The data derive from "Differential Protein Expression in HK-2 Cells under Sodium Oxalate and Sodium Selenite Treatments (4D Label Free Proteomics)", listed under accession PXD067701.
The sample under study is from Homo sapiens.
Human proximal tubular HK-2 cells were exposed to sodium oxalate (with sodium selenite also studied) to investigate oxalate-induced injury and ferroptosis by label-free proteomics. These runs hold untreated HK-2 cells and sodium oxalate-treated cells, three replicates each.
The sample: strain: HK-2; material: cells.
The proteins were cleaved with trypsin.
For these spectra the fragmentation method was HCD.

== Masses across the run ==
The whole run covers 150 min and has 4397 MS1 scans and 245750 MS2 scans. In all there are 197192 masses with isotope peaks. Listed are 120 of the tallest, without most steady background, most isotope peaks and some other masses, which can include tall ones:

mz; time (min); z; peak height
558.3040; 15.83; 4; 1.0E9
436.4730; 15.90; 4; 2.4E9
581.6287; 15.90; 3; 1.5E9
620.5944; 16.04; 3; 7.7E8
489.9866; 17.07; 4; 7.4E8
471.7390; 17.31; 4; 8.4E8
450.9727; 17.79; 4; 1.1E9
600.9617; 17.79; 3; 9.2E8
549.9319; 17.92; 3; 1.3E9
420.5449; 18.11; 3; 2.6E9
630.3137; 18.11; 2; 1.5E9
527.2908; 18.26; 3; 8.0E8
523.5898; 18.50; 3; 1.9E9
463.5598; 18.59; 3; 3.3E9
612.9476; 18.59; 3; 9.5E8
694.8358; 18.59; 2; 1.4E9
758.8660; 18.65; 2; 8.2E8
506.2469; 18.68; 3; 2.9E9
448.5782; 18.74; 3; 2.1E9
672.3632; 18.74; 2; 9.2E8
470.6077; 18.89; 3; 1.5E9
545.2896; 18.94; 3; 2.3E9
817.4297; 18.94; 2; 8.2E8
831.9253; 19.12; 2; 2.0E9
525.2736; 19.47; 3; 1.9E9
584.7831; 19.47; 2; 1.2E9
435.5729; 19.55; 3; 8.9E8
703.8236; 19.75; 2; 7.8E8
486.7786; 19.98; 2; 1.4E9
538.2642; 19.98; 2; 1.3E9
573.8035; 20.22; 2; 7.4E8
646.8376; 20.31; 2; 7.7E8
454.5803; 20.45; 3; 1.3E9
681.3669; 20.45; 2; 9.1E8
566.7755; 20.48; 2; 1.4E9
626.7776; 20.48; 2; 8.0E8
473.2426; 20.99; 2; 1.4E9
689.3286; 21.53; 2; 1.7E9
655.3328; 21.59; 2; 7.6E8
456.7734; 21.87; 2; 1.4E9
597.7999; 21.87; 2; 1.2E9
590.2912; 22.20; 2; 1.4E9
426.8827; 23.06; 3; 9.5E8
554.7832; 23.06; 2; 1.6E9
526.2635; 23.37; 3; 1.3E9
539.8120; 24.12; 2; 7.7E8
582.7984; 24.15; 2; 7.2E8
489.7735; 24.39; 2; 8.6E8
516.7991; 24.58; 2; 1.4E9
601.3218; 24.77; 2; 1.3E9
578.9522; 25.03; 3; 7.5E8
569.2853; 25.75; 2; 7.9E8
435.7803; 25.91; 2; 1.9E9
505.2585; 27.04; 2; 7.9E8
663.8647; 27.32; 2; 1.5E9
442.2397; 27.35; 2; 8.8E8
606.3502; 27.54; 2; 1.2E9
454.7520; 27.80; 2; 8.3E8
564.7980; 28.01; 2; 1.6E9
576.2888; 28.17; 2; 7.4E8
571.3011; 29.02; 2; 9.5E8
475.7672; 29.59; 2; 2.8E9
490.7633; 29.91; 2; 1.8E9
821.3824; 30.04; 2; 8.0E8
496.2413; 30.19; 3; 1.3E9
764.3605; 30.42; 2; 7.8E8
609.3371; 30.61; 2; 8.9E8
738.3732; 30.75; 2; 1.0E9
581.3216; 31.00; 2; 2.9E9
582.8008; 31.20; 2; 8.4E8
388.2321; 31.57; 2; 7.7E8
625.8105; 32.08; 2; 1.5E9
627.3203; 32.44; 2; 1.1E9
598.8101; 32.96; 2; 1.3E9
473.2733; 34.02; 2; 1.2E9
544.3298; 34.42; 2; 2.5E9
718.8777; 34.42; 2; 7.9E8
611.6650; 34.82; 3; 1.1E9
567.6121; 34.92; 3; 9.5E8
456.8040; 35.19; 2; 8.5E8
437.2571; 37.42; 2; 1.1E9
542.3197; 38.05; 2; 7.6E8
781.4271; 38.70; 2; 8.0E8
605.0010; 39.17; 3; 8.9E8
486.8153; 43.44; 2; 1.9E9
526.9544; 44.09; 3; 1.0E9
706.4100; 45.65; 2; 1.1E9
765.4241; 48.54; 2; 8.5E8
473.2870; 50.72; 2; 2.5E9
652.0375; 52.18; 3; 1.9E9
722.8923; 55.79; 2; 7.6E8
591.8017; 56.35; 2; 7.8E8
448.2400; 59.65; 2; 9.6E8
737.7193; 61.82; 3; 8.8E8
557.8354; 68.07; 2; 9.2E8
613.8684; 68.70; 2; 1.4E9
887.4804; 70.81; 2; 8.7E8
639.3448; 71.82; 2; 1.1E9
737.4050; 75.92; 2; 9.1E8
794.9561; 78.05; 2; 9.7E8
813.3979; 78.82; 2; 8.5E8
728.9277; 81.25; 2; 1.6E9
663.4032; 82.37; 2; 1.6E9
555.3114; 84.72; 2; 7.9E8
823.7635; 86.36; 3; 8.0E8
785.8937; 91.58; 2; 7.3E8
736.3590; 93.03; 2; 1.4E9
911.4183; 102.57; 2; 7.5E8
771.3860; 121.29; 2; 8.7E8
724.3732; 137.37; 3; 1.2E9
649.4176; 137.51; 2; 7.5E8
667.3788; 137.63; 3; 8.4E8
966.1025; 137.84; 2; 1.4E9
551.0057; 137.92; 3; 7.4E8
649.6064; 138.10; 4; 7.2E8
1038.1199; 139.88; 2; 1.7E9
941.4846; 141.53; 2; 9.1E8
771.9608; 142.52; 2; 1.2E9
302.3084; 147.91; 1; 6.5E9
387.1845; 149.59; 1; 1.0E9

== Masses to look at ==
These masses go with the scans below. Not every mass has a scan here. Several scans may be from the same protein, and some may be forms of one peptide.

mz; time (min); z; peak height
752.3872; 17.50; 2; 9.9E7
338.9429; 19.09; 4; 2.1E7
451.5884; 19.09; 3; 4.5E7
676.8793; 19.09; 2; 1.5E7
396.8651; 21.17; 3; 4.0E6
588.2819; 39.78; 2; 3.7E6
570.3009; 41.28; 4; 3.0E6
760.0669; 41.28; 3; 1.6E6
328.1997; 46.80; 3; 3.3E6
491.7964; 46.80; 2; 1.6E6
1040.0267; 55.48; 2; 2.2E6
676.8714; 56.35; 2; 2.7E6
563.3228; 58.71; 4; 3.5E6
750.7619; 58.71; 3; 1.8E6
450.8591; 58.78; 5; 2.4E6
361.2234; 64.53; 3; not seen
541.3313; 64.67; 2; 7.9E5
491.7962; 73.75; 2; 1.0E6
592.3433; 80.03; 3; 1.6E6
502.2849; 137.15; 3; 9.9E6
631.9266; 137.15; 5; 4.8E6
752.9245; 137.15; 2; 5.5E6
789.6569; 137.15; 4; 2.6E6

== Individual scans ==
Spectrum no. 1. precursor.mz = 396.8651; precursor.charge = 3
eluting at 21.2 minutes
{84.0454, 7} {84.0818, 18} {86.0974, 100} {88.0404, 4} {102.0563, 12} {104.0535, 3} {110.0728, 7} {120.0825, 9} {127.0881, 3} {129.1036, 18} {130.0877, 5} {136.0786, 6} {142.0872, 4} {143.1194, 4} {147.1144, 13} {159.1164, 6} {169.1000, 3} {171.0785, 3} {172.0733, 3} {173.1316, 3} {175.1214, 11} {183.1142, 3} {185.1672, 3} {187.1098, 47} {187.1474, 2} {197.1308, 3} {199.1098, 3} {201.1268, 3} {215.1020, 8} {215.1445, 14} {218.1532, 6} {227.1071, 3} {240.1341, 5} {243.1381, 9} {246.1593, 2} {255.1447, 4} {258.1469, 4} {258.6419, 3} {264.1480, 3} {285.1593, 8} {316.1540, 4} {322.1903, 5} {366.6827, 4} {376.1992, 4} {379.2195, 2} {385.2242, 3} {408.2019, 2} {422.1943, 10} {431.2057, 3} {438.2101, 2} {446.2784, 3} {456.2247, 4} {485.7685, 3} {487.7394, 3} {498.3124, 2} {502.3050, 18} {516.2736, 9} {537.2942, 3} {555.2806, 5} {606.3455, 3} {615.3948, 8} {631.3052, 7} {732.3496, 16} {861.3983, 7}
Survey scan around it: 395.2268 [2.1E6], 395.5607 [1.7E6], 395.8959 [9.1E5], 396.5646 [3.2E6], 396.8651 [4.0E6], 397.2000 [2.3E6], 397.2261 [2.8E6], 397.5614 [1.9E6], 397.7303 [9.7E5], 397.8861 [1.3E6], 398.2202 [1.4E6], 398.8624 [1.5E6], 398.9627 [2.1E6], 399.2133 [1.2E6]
Top hit: DVLETDGHFR [very high, 99%]
From: Nucleobindin-1 (NUCB1, Q02818)
Labelled peaks: 175.1214 (y1); 322.1903 (y2); 516.2736 (y4); 258.6419 (y4^2+); 631.3052 (y5); 316.1540 (y5^2+); 732.3496 (y6); 366.6827 (y6^2+); 861.3983 (y7); 431.2057 (y7^2+); 487.7394 (y8^2+); 215.1020 (b2); 422.1943 (y7-18^2+); 88.0404 (a1); 187.1098 (a2); 243.1381 (internal-LE); 84.0454 (imm. E-18); 86.0974 (imm. L/I); 102.0563 (imm. E); 110.0728 (imm. H); 120.0825 (imm. F)

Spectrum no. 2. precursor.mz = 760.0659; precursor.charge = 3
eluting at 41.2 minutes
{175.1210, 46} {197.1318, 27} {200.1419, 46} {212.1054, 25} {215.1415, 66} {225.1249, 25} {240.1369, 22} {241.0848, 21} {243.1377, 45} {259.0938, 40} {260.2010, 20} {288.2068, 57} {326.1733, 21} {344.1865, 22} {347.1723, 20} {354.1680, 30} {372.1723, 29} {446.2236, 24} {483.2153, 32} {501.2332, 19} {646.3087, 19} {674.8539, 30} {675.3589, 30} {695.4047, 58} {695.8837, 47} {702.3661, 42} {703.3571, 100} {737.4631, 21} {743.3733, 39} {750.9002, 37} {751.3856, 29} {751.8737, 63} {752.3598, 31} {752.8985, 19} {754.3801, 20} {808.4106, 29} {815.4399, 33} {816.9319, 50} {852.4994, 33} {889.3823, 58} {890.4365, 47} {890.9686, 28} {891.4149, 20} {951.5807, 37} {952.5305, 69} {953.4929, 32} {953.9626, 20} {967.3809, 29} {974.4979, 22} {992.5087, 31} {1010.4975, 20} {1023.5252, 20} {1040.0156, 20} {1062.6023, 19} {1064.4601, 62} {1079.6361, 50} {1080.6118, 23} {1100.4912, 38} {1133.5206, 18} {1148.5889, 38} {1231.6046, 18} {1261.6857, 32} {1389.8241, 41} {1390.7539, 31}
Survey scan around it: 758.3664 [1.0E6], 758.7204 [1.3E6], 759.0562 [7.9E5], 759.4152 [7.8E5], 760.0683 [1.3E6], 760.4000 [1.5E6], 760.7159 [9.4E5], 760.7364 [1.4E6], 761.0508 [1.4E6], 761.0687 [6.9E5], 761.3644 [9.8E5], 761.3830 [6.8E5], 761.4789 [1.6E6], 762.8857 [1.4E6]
Top hit: AKMDAEQDPNVQVDHLNLLK [very high, 99%]
From: Nucleobindin-1 (NUCB1, Q02818)
Labelled peaks: 260.2010 (y2); 737.4631 (y6); 852.4994 (y7); 951.5807 (y8); 1079.6361 (y9); 1389.8241 (y12); 695.4047 (y12^2+); 752.8985 (y13^2+); 816.9319 (y14^2+); 974.4979 (y17^2+); 1040.0156 (y18^2+); 200.1419 (b2); 889.3823 (b8); 1100.4912 (b10); 1062.6023 (y9-17); 808.4106 (y14-17^2+); 754.3801 (p-17^3+)

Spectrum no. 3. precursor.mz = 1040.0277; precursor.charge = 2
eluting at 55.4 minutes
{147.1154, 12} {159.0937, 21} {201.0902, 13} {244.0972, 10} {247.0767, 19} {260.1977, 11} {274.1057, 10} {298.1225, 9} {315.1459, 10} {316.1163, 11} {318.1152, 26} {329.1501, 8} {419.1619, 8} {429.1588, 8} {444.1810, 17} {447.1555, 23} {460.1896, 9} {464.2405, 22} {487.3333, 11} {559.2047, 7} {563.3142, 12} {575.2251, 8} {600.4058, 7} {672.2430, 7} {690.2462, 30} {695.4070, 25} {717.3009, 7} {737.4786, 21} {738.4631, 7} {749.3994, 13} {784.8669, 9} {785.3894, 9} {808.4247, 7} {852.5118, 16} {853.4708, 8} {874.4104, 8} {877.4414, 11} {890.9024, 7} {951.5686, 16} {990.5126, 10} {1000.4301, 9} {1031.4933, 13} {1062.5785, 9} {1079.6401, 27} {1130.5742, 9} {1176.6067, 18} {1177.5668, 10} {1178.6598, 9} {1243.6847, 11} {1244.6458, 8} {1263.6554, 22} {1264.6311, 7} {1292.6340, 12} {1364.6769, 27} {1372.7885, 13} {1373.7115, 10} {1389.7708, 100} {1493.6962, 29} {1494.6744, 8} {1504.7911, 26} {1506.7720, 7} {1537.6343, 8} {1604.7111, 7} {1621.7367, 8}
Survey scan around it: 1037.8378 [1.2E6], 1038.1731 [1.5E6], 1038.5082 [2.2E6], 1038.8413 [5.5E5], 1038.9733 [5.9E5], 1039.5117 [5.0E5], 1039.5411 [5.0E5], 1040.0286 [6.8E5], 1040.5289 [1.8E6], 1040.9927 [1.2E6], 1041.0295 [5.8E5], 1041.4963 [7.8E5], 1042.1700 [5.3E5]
Compared with scan 2, the neutral mass is about 199.14 Da lighter. The peaks in common include that scan's y2, y6, y7, y8, y9 and y12^2+. Shifted by that mass: scan 2's b8 to 690.2462 (b6 here).
Top hit: MDAEQDPNVQVDHLNLLK [very high, 99%]
From: Nucleobindin-1 (NUCB1, Q02818)
Labelled peaks: 147.1154 (y1); 260.1977 (y2); 487.3333 (y4); 600.4058 (y5); 737.4786 (y6); 852.5118 (y7); 951.5686 (y8); 1079.6401 (y9); 1389.7708 (y12); 695.4070 (y12^2+); 1504.7911 (y13); 247.0767 (b2); 318.1152 (b3); 447.1555 (b4); 575.2251 (b5); 690.2462 (b6); 1000.4301 (b9); 1062.5785 (y9-17); 1372.7885 (y12-17); 808.4247 (y14-17^2+); 672.2430 (b6-18); 419.1619 (a4); 1031.4933 (p-17^2+); 201.0902 (internal-AE); 244.0972 (internal-QD); 316.1163 (internal-DAE); 329.1501 (internal-AEQ)

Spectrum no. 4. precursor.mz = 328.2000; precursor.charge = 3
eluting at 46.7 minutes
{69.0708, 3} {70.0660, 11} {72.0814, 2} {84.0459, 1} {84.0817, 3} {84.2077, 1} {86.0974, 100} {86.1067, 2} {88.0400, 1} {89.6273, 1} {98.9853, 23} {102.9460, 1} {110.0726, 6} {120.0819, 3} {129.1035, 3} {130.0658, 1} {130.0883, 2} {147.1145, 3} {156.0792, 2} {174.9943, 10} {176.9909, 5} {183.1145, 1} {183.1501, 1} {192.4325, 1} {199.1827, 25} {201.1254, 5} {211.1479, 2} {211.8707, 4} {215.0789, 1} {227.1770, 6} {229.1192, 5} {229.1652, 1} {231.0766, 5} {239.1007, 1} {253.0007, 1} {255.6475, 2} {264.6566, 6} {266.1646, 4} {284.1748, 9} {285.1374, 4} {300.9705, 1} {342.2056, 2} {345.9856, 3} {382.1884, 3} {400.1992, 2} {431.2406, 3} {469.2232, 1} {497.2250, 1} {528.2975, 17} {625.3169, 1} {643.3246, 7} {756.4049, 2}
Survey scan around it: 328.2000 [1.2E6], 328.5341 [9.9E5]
Top hit: ILIDPFHK [very high, 99%]
From: Large ribosomal subunit protein eL15 (RPL15, P61313)
Labelled peaks: 147.1145 (y1); 284.1748 (y2); 431.2406 (y3); 528.2975 (y4); 264.6566 (y4^2+); 643.3246 (y5); 756.4049 (y6); 227.1770 (b2); 129.1035 (y1-18); 130.0883 (y1-17); 266.1646 (y2-18); 625.3169 (y5-18); 199.1827 (a2); 201.1254 (internal-ID-28); 229.1192 (internal-ID); 285.1374 (internal-FH); 342.2056 (internal-LID); 382.1884 (internal-PFH); 70.0660 (imm. P); 84.0817 (imm. K-17); 86.0974 (imm. L/I); 88.0400 (imm. D); 110.0726 (imm. H); 120.0819 (imm. F)

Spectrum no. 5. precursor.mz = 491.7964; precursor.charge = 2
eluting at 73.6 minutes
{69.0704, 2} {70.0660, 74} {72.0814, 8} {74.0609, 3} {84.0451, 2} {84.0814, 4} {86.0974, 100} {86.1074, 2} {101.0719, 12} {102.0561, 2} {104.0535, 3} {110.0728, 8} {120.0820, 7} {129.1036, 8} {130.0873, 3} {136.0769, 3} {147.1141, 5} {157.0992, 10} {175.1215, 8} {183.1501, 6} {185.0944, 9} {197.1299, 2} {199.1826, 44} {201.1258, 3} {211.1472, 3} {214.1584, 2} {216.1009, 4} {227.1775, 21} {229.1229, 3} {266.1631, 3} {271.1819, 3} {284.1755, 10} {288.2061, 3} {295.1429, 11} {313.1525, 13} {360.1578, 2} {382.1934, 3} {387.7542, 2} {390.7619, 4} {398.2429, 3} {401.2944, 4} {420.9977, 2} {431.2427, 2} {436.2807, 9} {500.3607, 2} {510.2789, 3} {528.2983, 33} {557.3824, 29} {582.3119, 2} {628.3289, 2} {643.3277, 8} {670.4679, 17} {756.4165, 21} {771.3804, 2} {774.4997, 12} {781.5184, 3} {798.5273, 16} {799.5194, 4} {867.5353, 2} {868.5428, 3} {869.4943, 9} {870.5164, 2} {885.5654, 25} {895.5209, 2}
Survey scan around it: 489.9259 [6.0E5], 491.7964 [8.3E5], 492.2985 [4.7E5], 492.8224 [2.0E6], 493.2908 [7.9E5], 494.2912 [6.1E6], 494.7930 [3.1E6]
The same neutral mass as scan 4, at another charge, but 27 min later. The peaks in common include scan 4's b2, y1, y2, y3, y4, y5 and y6.
Top hit: ILIDPFHK [very high, 99%]
From: Large ribosomal subunit protein eL15 (RPL15, P61313)
Labelled peaks: 147.1141 (y1); 284.1755 (y2); 431.2427 (y3); 528.2983 (y4); 643.3277 (y5); 756.4165 (y6); 869.4943 (y7); 227.1775 (b2); 129.1036 (y1-18); 130.0873 (y1-17); 266.1631 (y2-18); 199.1826 (a2); 360.1578 (internal-DPF); 382.1934 (internal-PFH); 70.0660 (imm. P); 84.0814 (imm. K-17); 86.0974 (imm. L/I); 110.0728 (imm. H); 120.0820 (imm. F)

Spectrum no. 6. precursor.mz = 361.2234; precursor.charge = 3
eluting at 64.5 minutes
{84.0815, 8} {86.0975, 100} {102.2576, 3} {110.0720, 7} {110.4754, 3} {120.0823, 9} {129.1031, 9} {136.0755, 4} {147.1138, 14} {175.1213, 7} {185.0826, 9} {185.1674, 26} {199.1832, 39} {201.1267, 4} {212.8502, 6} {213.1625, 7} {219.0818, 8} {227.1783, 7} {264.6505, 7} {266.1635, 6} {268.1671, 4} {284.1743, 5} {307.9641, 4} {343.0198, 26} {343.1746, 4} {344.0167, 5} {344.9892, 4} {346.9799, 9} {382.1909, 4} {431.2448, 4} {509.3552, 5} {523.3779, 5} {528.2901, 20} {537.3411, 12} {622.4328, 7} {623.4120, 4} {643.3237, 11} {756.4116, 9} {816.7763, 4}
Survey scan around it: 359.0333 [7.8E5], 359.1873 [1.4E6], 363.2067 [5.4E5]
Compared with scan 5, the neutral mass is about 99.07 Da heavier. Recurring here: scan 5's y1, y2, y3, y4, y5 and y6.
Top hit: VILIDPFHK [very high, 99%]
From: Large ribosomal subunit protein eL15 (RPL15, P61313)
Labelled peaks: 147.1138 (y1); 284.1743 (y2); 431.2448 (y3); 528.2901 (y4); 264.6505 (y4^2+); 643.3237 (y5); 756.4116 (y6); 213.1625 (b2); 129.1031 (y1-18); 266.1635 (y2-18); 185.1674 (a2); 199.1832 (internal-IL-28); 227.1783 (internal-IL); 382.1909 (internal-PFH); 84.0815 (imm. K-17); 86.0975 (imm. L/I); 110.0720 (imm. H); 120.0823 (imm. F)

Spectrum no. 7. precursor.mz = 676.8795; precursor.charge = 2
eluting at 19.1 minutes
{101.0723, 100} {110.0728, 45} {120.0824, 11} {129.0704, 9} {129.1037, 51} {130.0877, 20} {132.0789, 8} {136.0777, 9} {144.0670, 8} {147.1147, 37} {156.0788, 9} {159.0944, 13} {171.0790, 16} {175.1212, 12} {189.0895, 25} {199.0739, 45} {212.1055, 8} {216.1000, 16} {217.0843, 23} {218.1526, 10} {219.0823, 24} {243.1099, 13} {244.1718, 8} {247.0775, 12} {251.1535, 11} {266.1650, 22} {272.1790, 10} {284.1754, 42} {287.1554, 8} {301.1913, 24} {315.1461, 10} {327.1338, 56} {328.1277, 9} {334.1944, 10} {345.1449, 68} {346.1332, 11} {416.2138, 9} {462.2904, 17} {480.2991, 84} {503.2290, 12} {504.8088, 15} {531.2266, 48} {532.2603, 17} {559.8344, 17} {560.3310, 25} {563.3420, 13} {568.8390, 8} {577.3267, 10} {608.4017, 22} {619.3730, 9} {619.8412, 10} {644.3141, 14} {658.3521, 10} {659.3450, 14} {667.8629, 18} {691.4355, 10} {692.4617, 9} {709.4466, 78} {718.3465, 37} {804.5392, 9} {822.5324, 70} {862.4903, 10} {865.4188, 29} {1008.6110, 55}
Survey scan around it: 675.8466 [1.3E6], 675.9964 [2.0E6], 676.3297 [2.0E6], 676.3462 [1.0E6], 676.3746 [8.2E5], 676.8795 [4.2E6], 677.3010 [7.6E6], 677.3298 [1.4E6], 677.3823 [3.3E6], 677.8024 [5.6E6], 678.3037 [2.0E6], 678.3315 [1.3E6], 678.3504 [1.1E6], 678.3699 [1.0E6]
Top hit: DTQWITKPVHK [very high, 99%]
From: Large ribosomal subunit protein eL15 (RPL15, P61313)
Labelled peaks: 147.1147 (y1); 284.1754 (y2); 480.2991 (y4); 608.4017 (y5); 709.4466 (y6); 822.5324 (y7); 1008.6110 (y8); 504.8088 (y8^2+); 568.8390 (y9^2+); 217.0843 (b2); 345.1449 (b3); 531.2266 (b4); 644.3141 (b5); 129.1037 (y1-18); 130.0877 (y1-17); 266.1650 (y2-18); 462.2904 (y4-18); 691.4355 (y6-18); 559.8344 (y9-18^2+); 560.3310 (y9-17^2+); 199.0739 (b2-18); 327.1338 (b3-18); 189.0895 (a2); 503.2290 (a4); 334.1944 (internal-PVH); 101.0723 (imm. Q); 110.0728 (imm. H); 159.0944 (imm. W)

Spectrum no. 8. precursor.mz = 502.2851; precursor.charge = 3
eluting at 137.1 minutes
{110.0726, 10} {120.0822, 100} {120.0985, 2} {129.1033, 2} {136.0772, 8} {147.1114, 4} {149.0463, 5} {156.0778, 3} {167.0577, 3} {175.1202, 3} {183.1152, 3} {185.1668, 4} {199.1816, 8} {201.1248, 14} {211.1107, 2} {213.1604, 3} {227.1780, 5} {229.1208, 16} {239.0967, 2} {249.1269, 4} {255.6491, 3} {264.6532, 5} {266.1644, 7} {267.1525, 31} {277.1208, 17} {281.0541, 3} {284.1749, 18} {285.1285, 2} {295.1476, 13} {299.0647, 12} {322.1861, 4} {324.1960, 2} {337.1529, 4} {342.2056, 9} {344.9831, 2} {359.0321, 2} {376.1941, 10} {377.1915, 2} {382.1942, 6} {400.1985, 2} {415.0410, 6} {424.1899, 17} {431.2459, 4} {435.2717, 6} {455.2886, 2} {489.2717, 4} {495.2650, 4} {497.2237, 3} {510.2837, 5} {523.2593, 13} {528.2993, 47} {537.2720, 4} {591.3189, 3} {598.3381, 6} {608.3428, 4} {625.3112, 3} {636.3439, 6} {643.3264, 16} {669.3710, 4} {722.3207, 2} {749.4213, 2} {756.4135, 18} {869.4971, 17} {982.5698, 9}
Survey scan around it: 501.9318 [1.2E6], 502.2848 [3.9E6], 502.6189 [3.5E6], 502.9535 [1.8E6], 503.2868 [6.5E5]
Against scan 6, this peptide measures about 423.19 Da heavier. Recurring here: that scan's y1, y2, y3, y4, y4^2+, y5 and y6. Moved by the same mass: scan 6's b2 to 636.3439 (b5 here).
Top hit: FFEVILIDPFHK [very high, 99%]
From: Large ribosomal subunit protein eL15 (RPL15, P61313)
Labelled peaks: 147.1114 (y1); 284.1749 (y2); 431.2459 (y3); 528.2993 (y4); 264.6532 (y4^2+); 643.3264 (y5); 756.4135 (y6); 869.4971 (y7); 982.5698 (y8); 295.1476 (b2); 424.1899 (b3); 523.2593 (b4); 636.3439 (b5); 749.4213 (b6); 129.1033 (y1-18); 266.1644 (y2-18); 510.2837 (y4-18); 625.3112 (y5-18); 267.1525 (a2); 495.2650 (a4); 185.1668 (internal-VI-28); 199.1816 (internal-IL-28); 201.1248 (internal-EV-28); 211.1107 (internal-EV-18); 213.1604 (internal-VI); 227.1780 (internal-IL); 229.1208 (internal-EV); 249.1269 (internal-FE-28); 277.1208 (internal-FE); 324.1960 (internal-EVI-18); 342.2056 (internal-EVI); 382.1942 (internal-PFH); 455.2886 (internal-EVIL); 110.0726 (imm. H); 120.0822 (imm. F)

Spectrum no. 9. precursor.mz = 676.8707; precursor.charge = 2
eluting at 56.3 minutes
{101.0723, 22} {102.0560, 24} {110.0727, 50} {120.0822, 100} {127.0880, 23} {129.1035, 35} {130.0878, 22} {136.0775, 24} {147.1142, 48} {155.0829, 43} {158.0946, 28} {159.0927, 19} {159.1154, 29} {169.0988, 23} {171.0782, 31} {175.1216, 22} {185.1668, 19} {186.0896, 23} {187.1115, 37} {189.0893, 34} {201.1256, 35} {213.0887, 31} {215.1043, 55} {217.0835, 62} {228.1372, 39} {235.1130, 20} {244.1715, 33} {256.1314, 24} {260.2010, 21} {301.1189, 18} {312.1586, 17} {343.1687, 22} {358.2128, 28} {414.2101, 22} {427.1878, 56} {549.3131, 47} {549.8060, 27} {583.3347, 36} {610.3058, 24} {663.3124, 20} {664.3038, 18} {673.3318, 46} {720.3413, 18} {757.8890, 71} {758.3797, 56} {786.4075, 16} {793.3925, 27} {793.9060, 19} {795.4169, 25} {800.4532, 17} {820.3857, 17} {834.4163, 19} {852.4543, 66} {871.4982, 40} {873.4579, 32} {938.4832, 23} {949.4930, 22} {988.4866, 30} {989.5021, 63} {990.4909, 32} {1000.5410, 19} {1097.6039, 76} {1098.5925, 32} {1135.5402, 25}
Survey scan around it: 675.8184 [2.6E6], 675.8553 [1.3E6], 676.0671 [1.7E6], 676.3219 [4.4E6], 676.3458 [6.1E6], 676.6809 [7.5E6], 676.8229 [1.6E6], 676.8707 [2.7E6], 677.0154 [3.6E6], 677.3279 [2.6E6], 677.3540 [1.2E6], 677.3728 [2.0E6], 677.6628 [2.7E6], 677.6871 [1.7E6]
Top hit: GPTPEAELQALAR [very high, 99%]
From: Ribosome biogenesis regulatory protein homolog (RRS1, Q15050)
Labelled peaks: 175.1216 (y1); 800.4532 (y7); 871.4982 (y8); 1000.5410 (y9); 1097.6039 (y10); 549.3131 (y10^2+); 155.0829 (b2); 256.1314 (b3); 158.0946 (y1-17); 664.3038 (b7-18); 127.0880 (a2); 228.1372 (a3); 101.0723 (imm. Q); 102.0560 (imm. E)

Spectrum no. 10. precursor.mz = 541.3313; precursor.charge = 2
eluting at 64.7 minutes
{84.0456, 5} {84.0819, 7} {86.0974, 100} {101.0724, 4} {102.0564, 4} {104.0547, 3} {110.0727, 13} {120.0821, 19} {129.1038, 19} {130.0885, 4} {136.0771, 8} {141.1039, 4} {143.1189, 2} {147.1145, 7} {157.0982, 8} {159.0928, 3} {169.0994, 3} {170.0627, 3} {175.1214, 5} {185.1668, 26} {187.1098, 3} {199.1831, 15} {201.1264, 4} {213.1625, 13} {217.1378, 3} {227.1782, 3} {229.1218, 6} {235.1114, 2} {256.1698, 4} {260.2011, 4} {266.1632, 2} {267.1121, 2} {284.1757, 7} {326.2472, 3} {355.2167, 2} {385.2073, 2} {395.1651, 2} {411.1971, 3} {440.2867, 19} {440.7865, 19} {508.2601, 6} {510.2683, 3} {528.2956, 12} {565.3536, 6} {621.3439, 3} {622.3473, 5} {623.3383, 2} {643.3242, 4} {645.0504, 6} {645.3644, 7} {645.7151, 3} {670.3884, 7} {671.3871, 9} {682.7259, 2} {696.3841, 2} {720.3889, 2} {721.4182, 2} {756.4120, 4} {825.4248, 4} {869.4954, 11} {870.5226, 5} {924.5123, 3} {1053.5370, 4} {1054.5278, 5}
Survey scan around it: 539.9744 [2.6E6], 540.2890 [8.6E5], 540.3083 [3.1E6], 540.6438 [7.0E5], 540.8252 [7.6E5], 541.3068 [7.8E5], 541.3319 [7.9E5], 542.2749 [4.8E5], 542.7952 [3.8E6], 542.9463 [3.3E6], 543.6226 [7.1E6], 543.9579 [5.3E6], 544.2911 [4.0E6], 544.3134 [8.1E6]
Same neutral mass as scan 6, in a different charge state and at about the same time. The peaks in common include scan 6's b2, y1, y2, y4, y5 and y6.
Top hit: VILIDPFHK [very high, 99%]
From: Large ribosomal subunit protein eL15 (RPL15, P61313)
Labelled peaks: 147.1145 (y1); 284.1757 (y2); 528.2956 (y4); 643.3242 (y5); 756.4120 (y6); 869.4954 (y7); 213.1625 (b2); 326.2472 (b3); 129.1038 (y1-18); 130.0885 (y1-17); 266.1632 (y2-18); 185.1668 (a2); 199.1831 (internal-IL-28); 201.1264 (internal-ID-28); 227.1782 (internal-IL); 229.1218 (internal-ID); 84.0819 (imm. K-17); 86.0974 (imm. L/I); 110.0727 (imm. H); 120.0821 (imm. F)

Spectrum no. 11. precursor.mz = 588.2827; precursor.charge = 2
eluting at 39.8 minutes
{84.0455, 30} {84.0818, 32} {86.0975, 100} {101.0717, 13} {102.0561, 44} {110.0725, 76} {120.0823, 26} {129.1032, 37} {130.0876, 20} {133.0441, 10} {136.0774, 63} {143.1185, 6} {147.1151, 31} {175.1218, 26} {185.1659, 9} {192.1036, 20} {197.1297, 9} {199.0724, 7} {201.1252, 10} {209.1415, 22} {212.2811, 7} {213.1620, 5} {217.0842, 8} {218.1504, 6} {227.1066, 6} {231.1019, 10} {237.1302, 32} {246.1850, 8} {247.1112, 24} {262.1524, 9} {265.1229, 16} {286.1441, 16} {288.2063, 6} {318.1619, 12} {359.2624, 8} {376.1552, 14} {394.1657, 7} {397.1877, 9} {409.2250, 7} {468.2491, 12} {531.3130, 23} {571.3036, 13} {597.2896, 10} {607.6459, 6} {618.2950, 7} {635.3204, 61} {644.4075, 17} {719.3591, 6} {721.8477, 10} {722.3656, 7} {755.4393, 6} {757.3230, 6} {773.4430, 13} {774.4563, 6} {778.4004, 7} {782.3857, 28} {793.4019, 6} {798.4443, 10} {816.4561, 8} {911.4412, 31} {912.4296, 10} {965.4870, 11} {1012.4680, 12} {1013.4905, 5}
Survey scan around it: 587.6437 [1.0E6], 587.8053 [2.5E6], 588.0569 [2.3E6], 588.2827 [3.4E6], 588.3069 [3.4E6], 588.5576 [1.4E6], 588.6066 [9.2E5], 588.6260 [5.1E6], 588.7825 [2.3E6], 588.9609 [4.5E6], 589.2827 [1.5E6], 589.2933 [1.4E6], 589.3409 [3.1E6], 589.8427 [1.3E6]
Top hit: YTEFPEFSR [very high, 99%]
From: EF-hand domain-containing protein D1 (EFHD1, Q9BUP0)
Labelled peaks: 175.1218 (y1); 262.1524 (y2); 409.2250 (y3); 635.3204 (y5); 318.1619 (y5^2+); 782.3857 (y6); 911.4412 (y7); 1012.4680 (y8); 265.1229 (b2); 394.1657 (b3); 618.2950 (y5-17); 247.1112 (b2-18); 376.1552 (b3-18); 237.1302 (a2); 84.0455 (imm. E-18); 102.0561 (imm. E); 120.0823 (imm. F); 136.0774 (imm. Y)

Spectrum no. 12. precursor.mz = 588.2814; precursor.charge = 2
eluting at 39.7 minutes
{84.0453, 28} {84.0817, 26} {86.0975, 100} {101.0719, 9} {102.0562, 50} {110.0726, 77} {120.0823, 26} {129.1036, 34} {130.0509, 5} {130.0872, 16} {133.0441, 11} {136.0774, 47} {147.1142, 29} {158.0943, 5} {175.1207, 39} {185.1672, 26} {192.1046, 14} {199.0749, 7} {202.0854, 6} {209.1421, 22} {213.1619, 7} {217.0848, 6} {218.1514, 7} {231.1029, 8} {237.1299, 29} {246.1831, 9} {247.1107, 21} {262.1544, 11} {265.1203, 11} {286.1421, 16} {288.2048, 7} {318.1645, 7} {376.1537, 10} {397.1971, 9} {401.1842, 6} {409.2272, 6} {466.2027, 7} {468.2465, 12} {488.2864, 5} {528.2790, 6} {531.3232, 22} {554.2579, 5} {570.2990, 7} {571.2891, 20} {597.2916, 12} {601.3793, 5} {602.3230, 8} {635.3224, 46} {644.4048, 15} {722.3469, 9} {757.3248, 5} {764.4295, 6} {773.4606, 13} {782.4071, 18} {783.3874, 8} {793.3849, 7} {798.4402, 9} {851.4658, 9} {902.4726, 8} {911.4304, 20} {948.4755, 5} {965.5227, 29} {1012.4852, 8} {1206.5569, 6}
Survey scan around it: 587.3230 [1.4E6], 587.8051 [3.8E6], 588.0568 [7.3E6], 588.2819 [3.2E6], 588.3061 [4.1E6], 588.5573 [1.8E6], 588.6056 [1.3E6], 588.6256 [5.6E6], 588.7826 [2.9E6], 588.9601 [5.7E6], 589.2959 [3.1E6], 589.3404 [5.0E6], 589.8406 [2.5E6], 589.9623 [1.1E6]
Same precursor as scan 11 and at about the same time. Shared peaks include that scan's b2, y1, y2, y3, y5, y5^2+, y7 and y8.
Top hit: YTEFPEFSR [very high, 99%]
From: EF-hand domain-containing protein D1 (EFHD1, Q9BUP0)
Labelled peaks: 175.1207 (y1); 262.1544 (y2); 409.2272 (y3); 635.3224 (y5); 318.1645 (y5^2+); 911.4304 (y7); 1012.4852 (y8); 265.1203 (b2); 158.0943 (y1-17); 247.1107 (b2-18); 376.1537 (b3-18); 84.0453 (imm. E-18); 102.0562 (imm. E); 120.0823 (imm. F); 136.0774 (imm. Y)

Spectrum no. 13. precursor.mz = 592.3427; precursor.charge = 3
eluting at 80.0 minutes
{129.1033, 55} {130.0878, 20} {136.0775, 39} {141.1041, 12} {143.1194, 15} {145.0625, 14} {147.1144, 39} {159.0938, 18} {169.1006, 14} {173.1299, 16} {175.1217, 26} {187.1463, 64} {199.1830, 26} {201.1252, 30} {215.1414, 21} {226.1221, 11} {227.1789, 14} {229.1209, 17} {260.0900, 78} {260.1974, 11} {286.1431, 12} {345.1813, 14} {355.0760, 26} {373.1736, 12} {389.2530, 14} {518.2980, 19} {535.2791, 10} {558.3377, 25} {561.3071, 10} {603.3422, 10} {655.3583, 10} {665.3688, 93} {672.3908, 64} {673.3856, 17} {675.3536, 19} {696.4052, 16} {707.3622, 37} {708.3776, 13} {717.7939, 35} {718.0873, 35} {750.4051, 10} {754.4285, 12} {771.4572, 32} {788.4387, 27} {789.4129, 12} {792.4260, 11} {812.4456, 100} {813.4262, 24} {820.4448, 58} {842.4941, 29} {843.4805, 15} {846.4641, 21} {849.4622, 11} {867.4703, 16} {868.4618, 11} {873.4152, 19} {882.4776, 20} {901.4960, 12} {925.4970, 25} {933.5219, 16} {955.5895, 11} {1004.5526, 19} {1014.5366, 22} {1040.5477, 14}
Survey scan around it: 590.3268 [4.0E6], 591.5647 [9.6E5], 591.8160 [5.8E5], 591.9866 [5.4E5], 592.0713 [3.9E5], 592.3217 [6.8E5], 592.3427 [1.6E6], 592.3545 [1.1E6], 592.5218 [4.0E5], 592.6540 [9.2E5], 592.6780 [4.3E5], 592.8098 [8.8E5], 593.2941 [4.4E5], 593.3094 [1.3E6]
Top hit: GGLHVGDAILAVNGVNLR [high, 90%]
From: Golgi-associated PDZ and coiled-coil motif-containing protein (GOPC, Q9HD26)
Labelled peaks: 175.1217 (y1); 558.3377 (y5); 672.3908 (y6); 771.4572 (y7); 842.4941 (y8); 955.5895 (y9); 707.3622 (b8); 820.4448 (b9); 933.5219 (b10); 1004.5526 (b11); 655.3583 (y6-17); 754.4285 (y7-17); 345.1813 (b8-18^2+); 792.4260 (b17-17^2+)

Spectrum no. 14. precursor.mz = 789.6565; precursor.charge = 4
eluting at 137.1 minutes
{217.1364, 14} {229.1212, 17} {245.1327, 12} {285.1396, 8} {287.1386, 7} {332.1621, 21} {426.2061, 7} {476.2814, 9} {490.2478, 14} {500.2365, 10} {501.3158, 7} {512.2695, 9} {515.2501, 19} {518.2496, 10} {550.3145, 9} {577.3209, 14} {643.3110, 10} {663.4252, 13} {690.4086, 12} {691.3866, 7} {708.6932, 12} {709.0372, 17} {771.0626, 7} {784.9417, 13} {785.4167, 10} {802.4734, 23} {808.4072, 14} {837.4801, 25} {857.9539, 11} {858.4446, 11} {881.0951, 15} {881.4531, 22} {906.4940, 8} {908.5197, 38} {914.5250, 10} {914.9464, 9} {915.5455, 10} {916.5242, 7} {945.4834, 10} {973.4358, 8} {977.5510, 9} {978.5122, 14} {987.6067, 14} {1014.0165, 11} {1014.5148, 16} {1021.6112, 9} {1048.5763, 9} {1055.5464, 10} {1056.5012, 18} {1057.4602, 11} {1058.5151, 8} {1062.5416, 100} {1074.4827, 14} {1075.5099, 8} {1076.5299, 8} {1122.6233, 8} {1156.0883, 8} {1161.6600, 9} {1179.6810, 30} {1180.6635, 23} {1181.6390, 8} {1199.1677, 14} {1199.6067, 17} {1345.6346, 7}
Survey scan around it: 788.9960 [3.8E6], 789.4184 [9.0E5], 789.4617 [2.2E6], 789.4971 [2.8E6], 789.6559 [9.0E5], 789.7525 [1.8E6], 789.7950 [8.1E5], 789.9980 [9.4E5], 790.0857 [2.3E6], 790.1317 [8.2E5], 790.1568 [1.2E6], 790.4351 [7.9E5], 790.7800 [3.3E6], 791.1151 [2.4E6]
Top hit: DLSQAPFSWPAGALVAQAC(cam)HAATAALHTHR [high, 90%]
From: Putative peptidyl-tRNA hydrolase PTRHD1 (PTRHD1, Q6GMV3)
Labelled peaks: 906.4940 (y8); 1048.5763 (y10); 1345.6346 (y12); 808.4072 (y15^2+); 978.5122 (y19^2+); 1014.0165 (y20^2+); 1062.5416 (y21^2+); 708.6932 (y21^3+); 881.0951 (y25^3+); 229.1212 (b2); 515.2501 (b5); 426.2061 (b4-18); 287.1386 (internal-SQA); 332.1621 (internal-PFS); 1014.5148 (y20^2+ isotope)

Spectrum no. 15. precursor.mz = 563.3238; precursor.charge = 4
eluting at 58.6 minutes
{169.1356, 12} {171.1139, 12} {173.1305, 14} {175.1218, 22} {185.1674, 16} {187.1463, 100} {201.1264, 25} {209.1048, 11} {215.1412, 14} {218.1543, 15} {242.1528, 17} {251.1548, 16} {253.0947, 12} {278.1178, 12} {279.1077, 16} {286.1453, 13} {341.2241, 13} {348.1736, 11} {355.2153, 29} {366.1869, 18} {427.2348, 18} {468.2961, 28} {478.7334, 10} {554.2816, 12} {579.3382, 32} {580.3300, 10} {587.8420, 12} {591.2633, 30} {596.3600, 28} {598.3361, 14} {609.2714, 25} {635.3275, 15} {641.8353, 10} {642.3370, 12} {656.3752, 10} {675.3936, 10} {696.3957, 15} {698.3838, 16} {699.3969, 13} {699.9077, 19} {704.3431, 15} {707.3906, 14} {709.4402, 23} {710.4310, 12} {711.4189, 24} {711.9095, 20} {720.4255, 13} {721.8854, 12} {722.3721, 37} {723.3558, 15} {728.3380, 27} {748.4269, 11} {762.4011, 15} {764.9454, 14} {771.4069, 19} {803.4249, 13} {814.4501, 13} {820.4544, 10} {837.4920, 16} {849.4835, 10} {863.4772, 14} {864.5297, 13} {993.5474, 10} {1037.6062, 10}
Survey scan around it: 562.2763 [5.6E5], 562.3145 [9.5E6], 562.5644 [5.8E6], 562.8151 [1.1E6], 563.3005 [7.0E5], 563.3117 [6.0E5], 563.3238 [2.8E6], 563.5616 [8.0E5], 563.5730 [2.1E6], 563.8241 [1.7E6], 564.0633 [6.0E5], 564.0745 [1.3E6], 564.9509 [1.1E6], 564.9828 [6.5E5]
Top hit: EVHDQLLQLHSIQLQLHAK [very high, 99%]
From: Golgi-associated PDZ and coiled-coil motif-containing protein (GOPC, Q9HD26)
Labelled peaks: 218.1543 (y2); 355.2153 (y3); 468.2961 (y4); 596.3600 (y5); 709.4402 (y6); 837.4920 (y7); 1037.6062 (y9); 587.8420 (y10^2+); 764.9454 (y13^2+); 366.1869 (b3); 609.2714 (b5); 707.3906 (b12^2+); 771.4069 (b13^2+); 579.3382 (y5-17); 820.4544 (y7-17); 699.3969 (y12-18^2+); 699.9077 (y12-17^2+); 348.1736 (b3-18); 591.2633 (b5-18); 704.3431 (b6-18); 641.8353 (b11-18^2+); 642.3370 (b11-17^2+); 698.3838 (b12-18^2+); 762.4011 (b13-18^2+); 201.1264 (a2)

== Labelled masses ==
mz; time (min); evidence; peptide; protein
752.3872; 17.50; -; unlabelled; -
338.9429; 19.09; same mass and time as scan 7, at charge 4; DTQWITKPVHK; RPL15
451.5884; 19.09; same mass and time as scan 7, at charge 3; DTQWITKPVHK; RPL15
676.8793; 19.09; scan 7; DTQWITKPVHK; RPL15
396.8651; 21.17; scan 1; DVLETDGHFR; NUCB1
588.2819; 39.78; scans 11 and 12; YTEFPEFSR; EFHD1
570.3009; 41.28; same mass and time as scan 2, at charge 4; AKMDAEQDPNVQVDHLNLLK; NUCB1
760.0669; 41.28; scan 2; AKMDAEQDPNVQVDHLNLLK; NUCB1
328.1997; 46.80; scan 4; ILIDPFHK; RPL15
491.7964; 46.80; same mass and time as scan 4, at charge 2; ILIDPFHK; RPL15
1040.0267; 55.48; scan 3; MDAEQDPNVQVDHLNLLK; NUCB1
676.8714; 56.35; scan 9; GPTPEAELQALAR; RRS1
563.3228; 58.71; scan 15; EVHDQLLQLHSIQLQLHAK; GOPC
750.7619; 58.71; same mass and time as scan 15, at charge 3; EVHDQLLQLHSIQLQLHAK; GOPC
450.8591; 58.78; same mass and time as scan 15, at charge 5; EVHDQLLQLHSIQLQLHAK; GOPC
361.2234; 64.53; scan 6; VILIDPFHK; RPL15
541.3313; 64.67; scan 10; VILIDPFHK; RPL15
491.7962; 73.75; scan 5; ILIDPFHK; RPL15
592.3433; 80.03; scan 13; GGLHVGDAILAVNGVNLR; GOPC
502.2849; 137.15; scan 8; FFEVILIDPFHK; RPL15
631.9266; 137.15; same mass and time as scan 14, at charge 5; DLSQAPFSWPAGALVAQAC(cam)HAATAALHTHR; PTRHD1
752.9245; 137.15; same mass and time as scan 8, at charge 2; FFEVILIDPFHK; RPL15
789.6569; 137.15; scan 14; DLSQAPFSWPAGALVAQAC(cam)HAATAALHTHR; PTRHD1

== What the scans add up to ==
- Scans 1, 2 and 3: 3 peptides of Nucleobindin-1 (NUCB1, Q02818). These scans cover residues 60-69 and 117-136 of its 461 residues.
- Scans 4, 5, 6, 7, 8 and 10: 4 peptides of Large ribosomal subunit protein eL15 (RPL15, P61313). These scans cover residues 129-140 and 147-157 of its 204 residues.
- Scans 13 and 15: 2 peptides of Golgi-associated PDZ and coiled-coil motif-containing protein (GOPC, Q9HD26). These scans cover residues 118-136 and 328-345 of its 462 residues.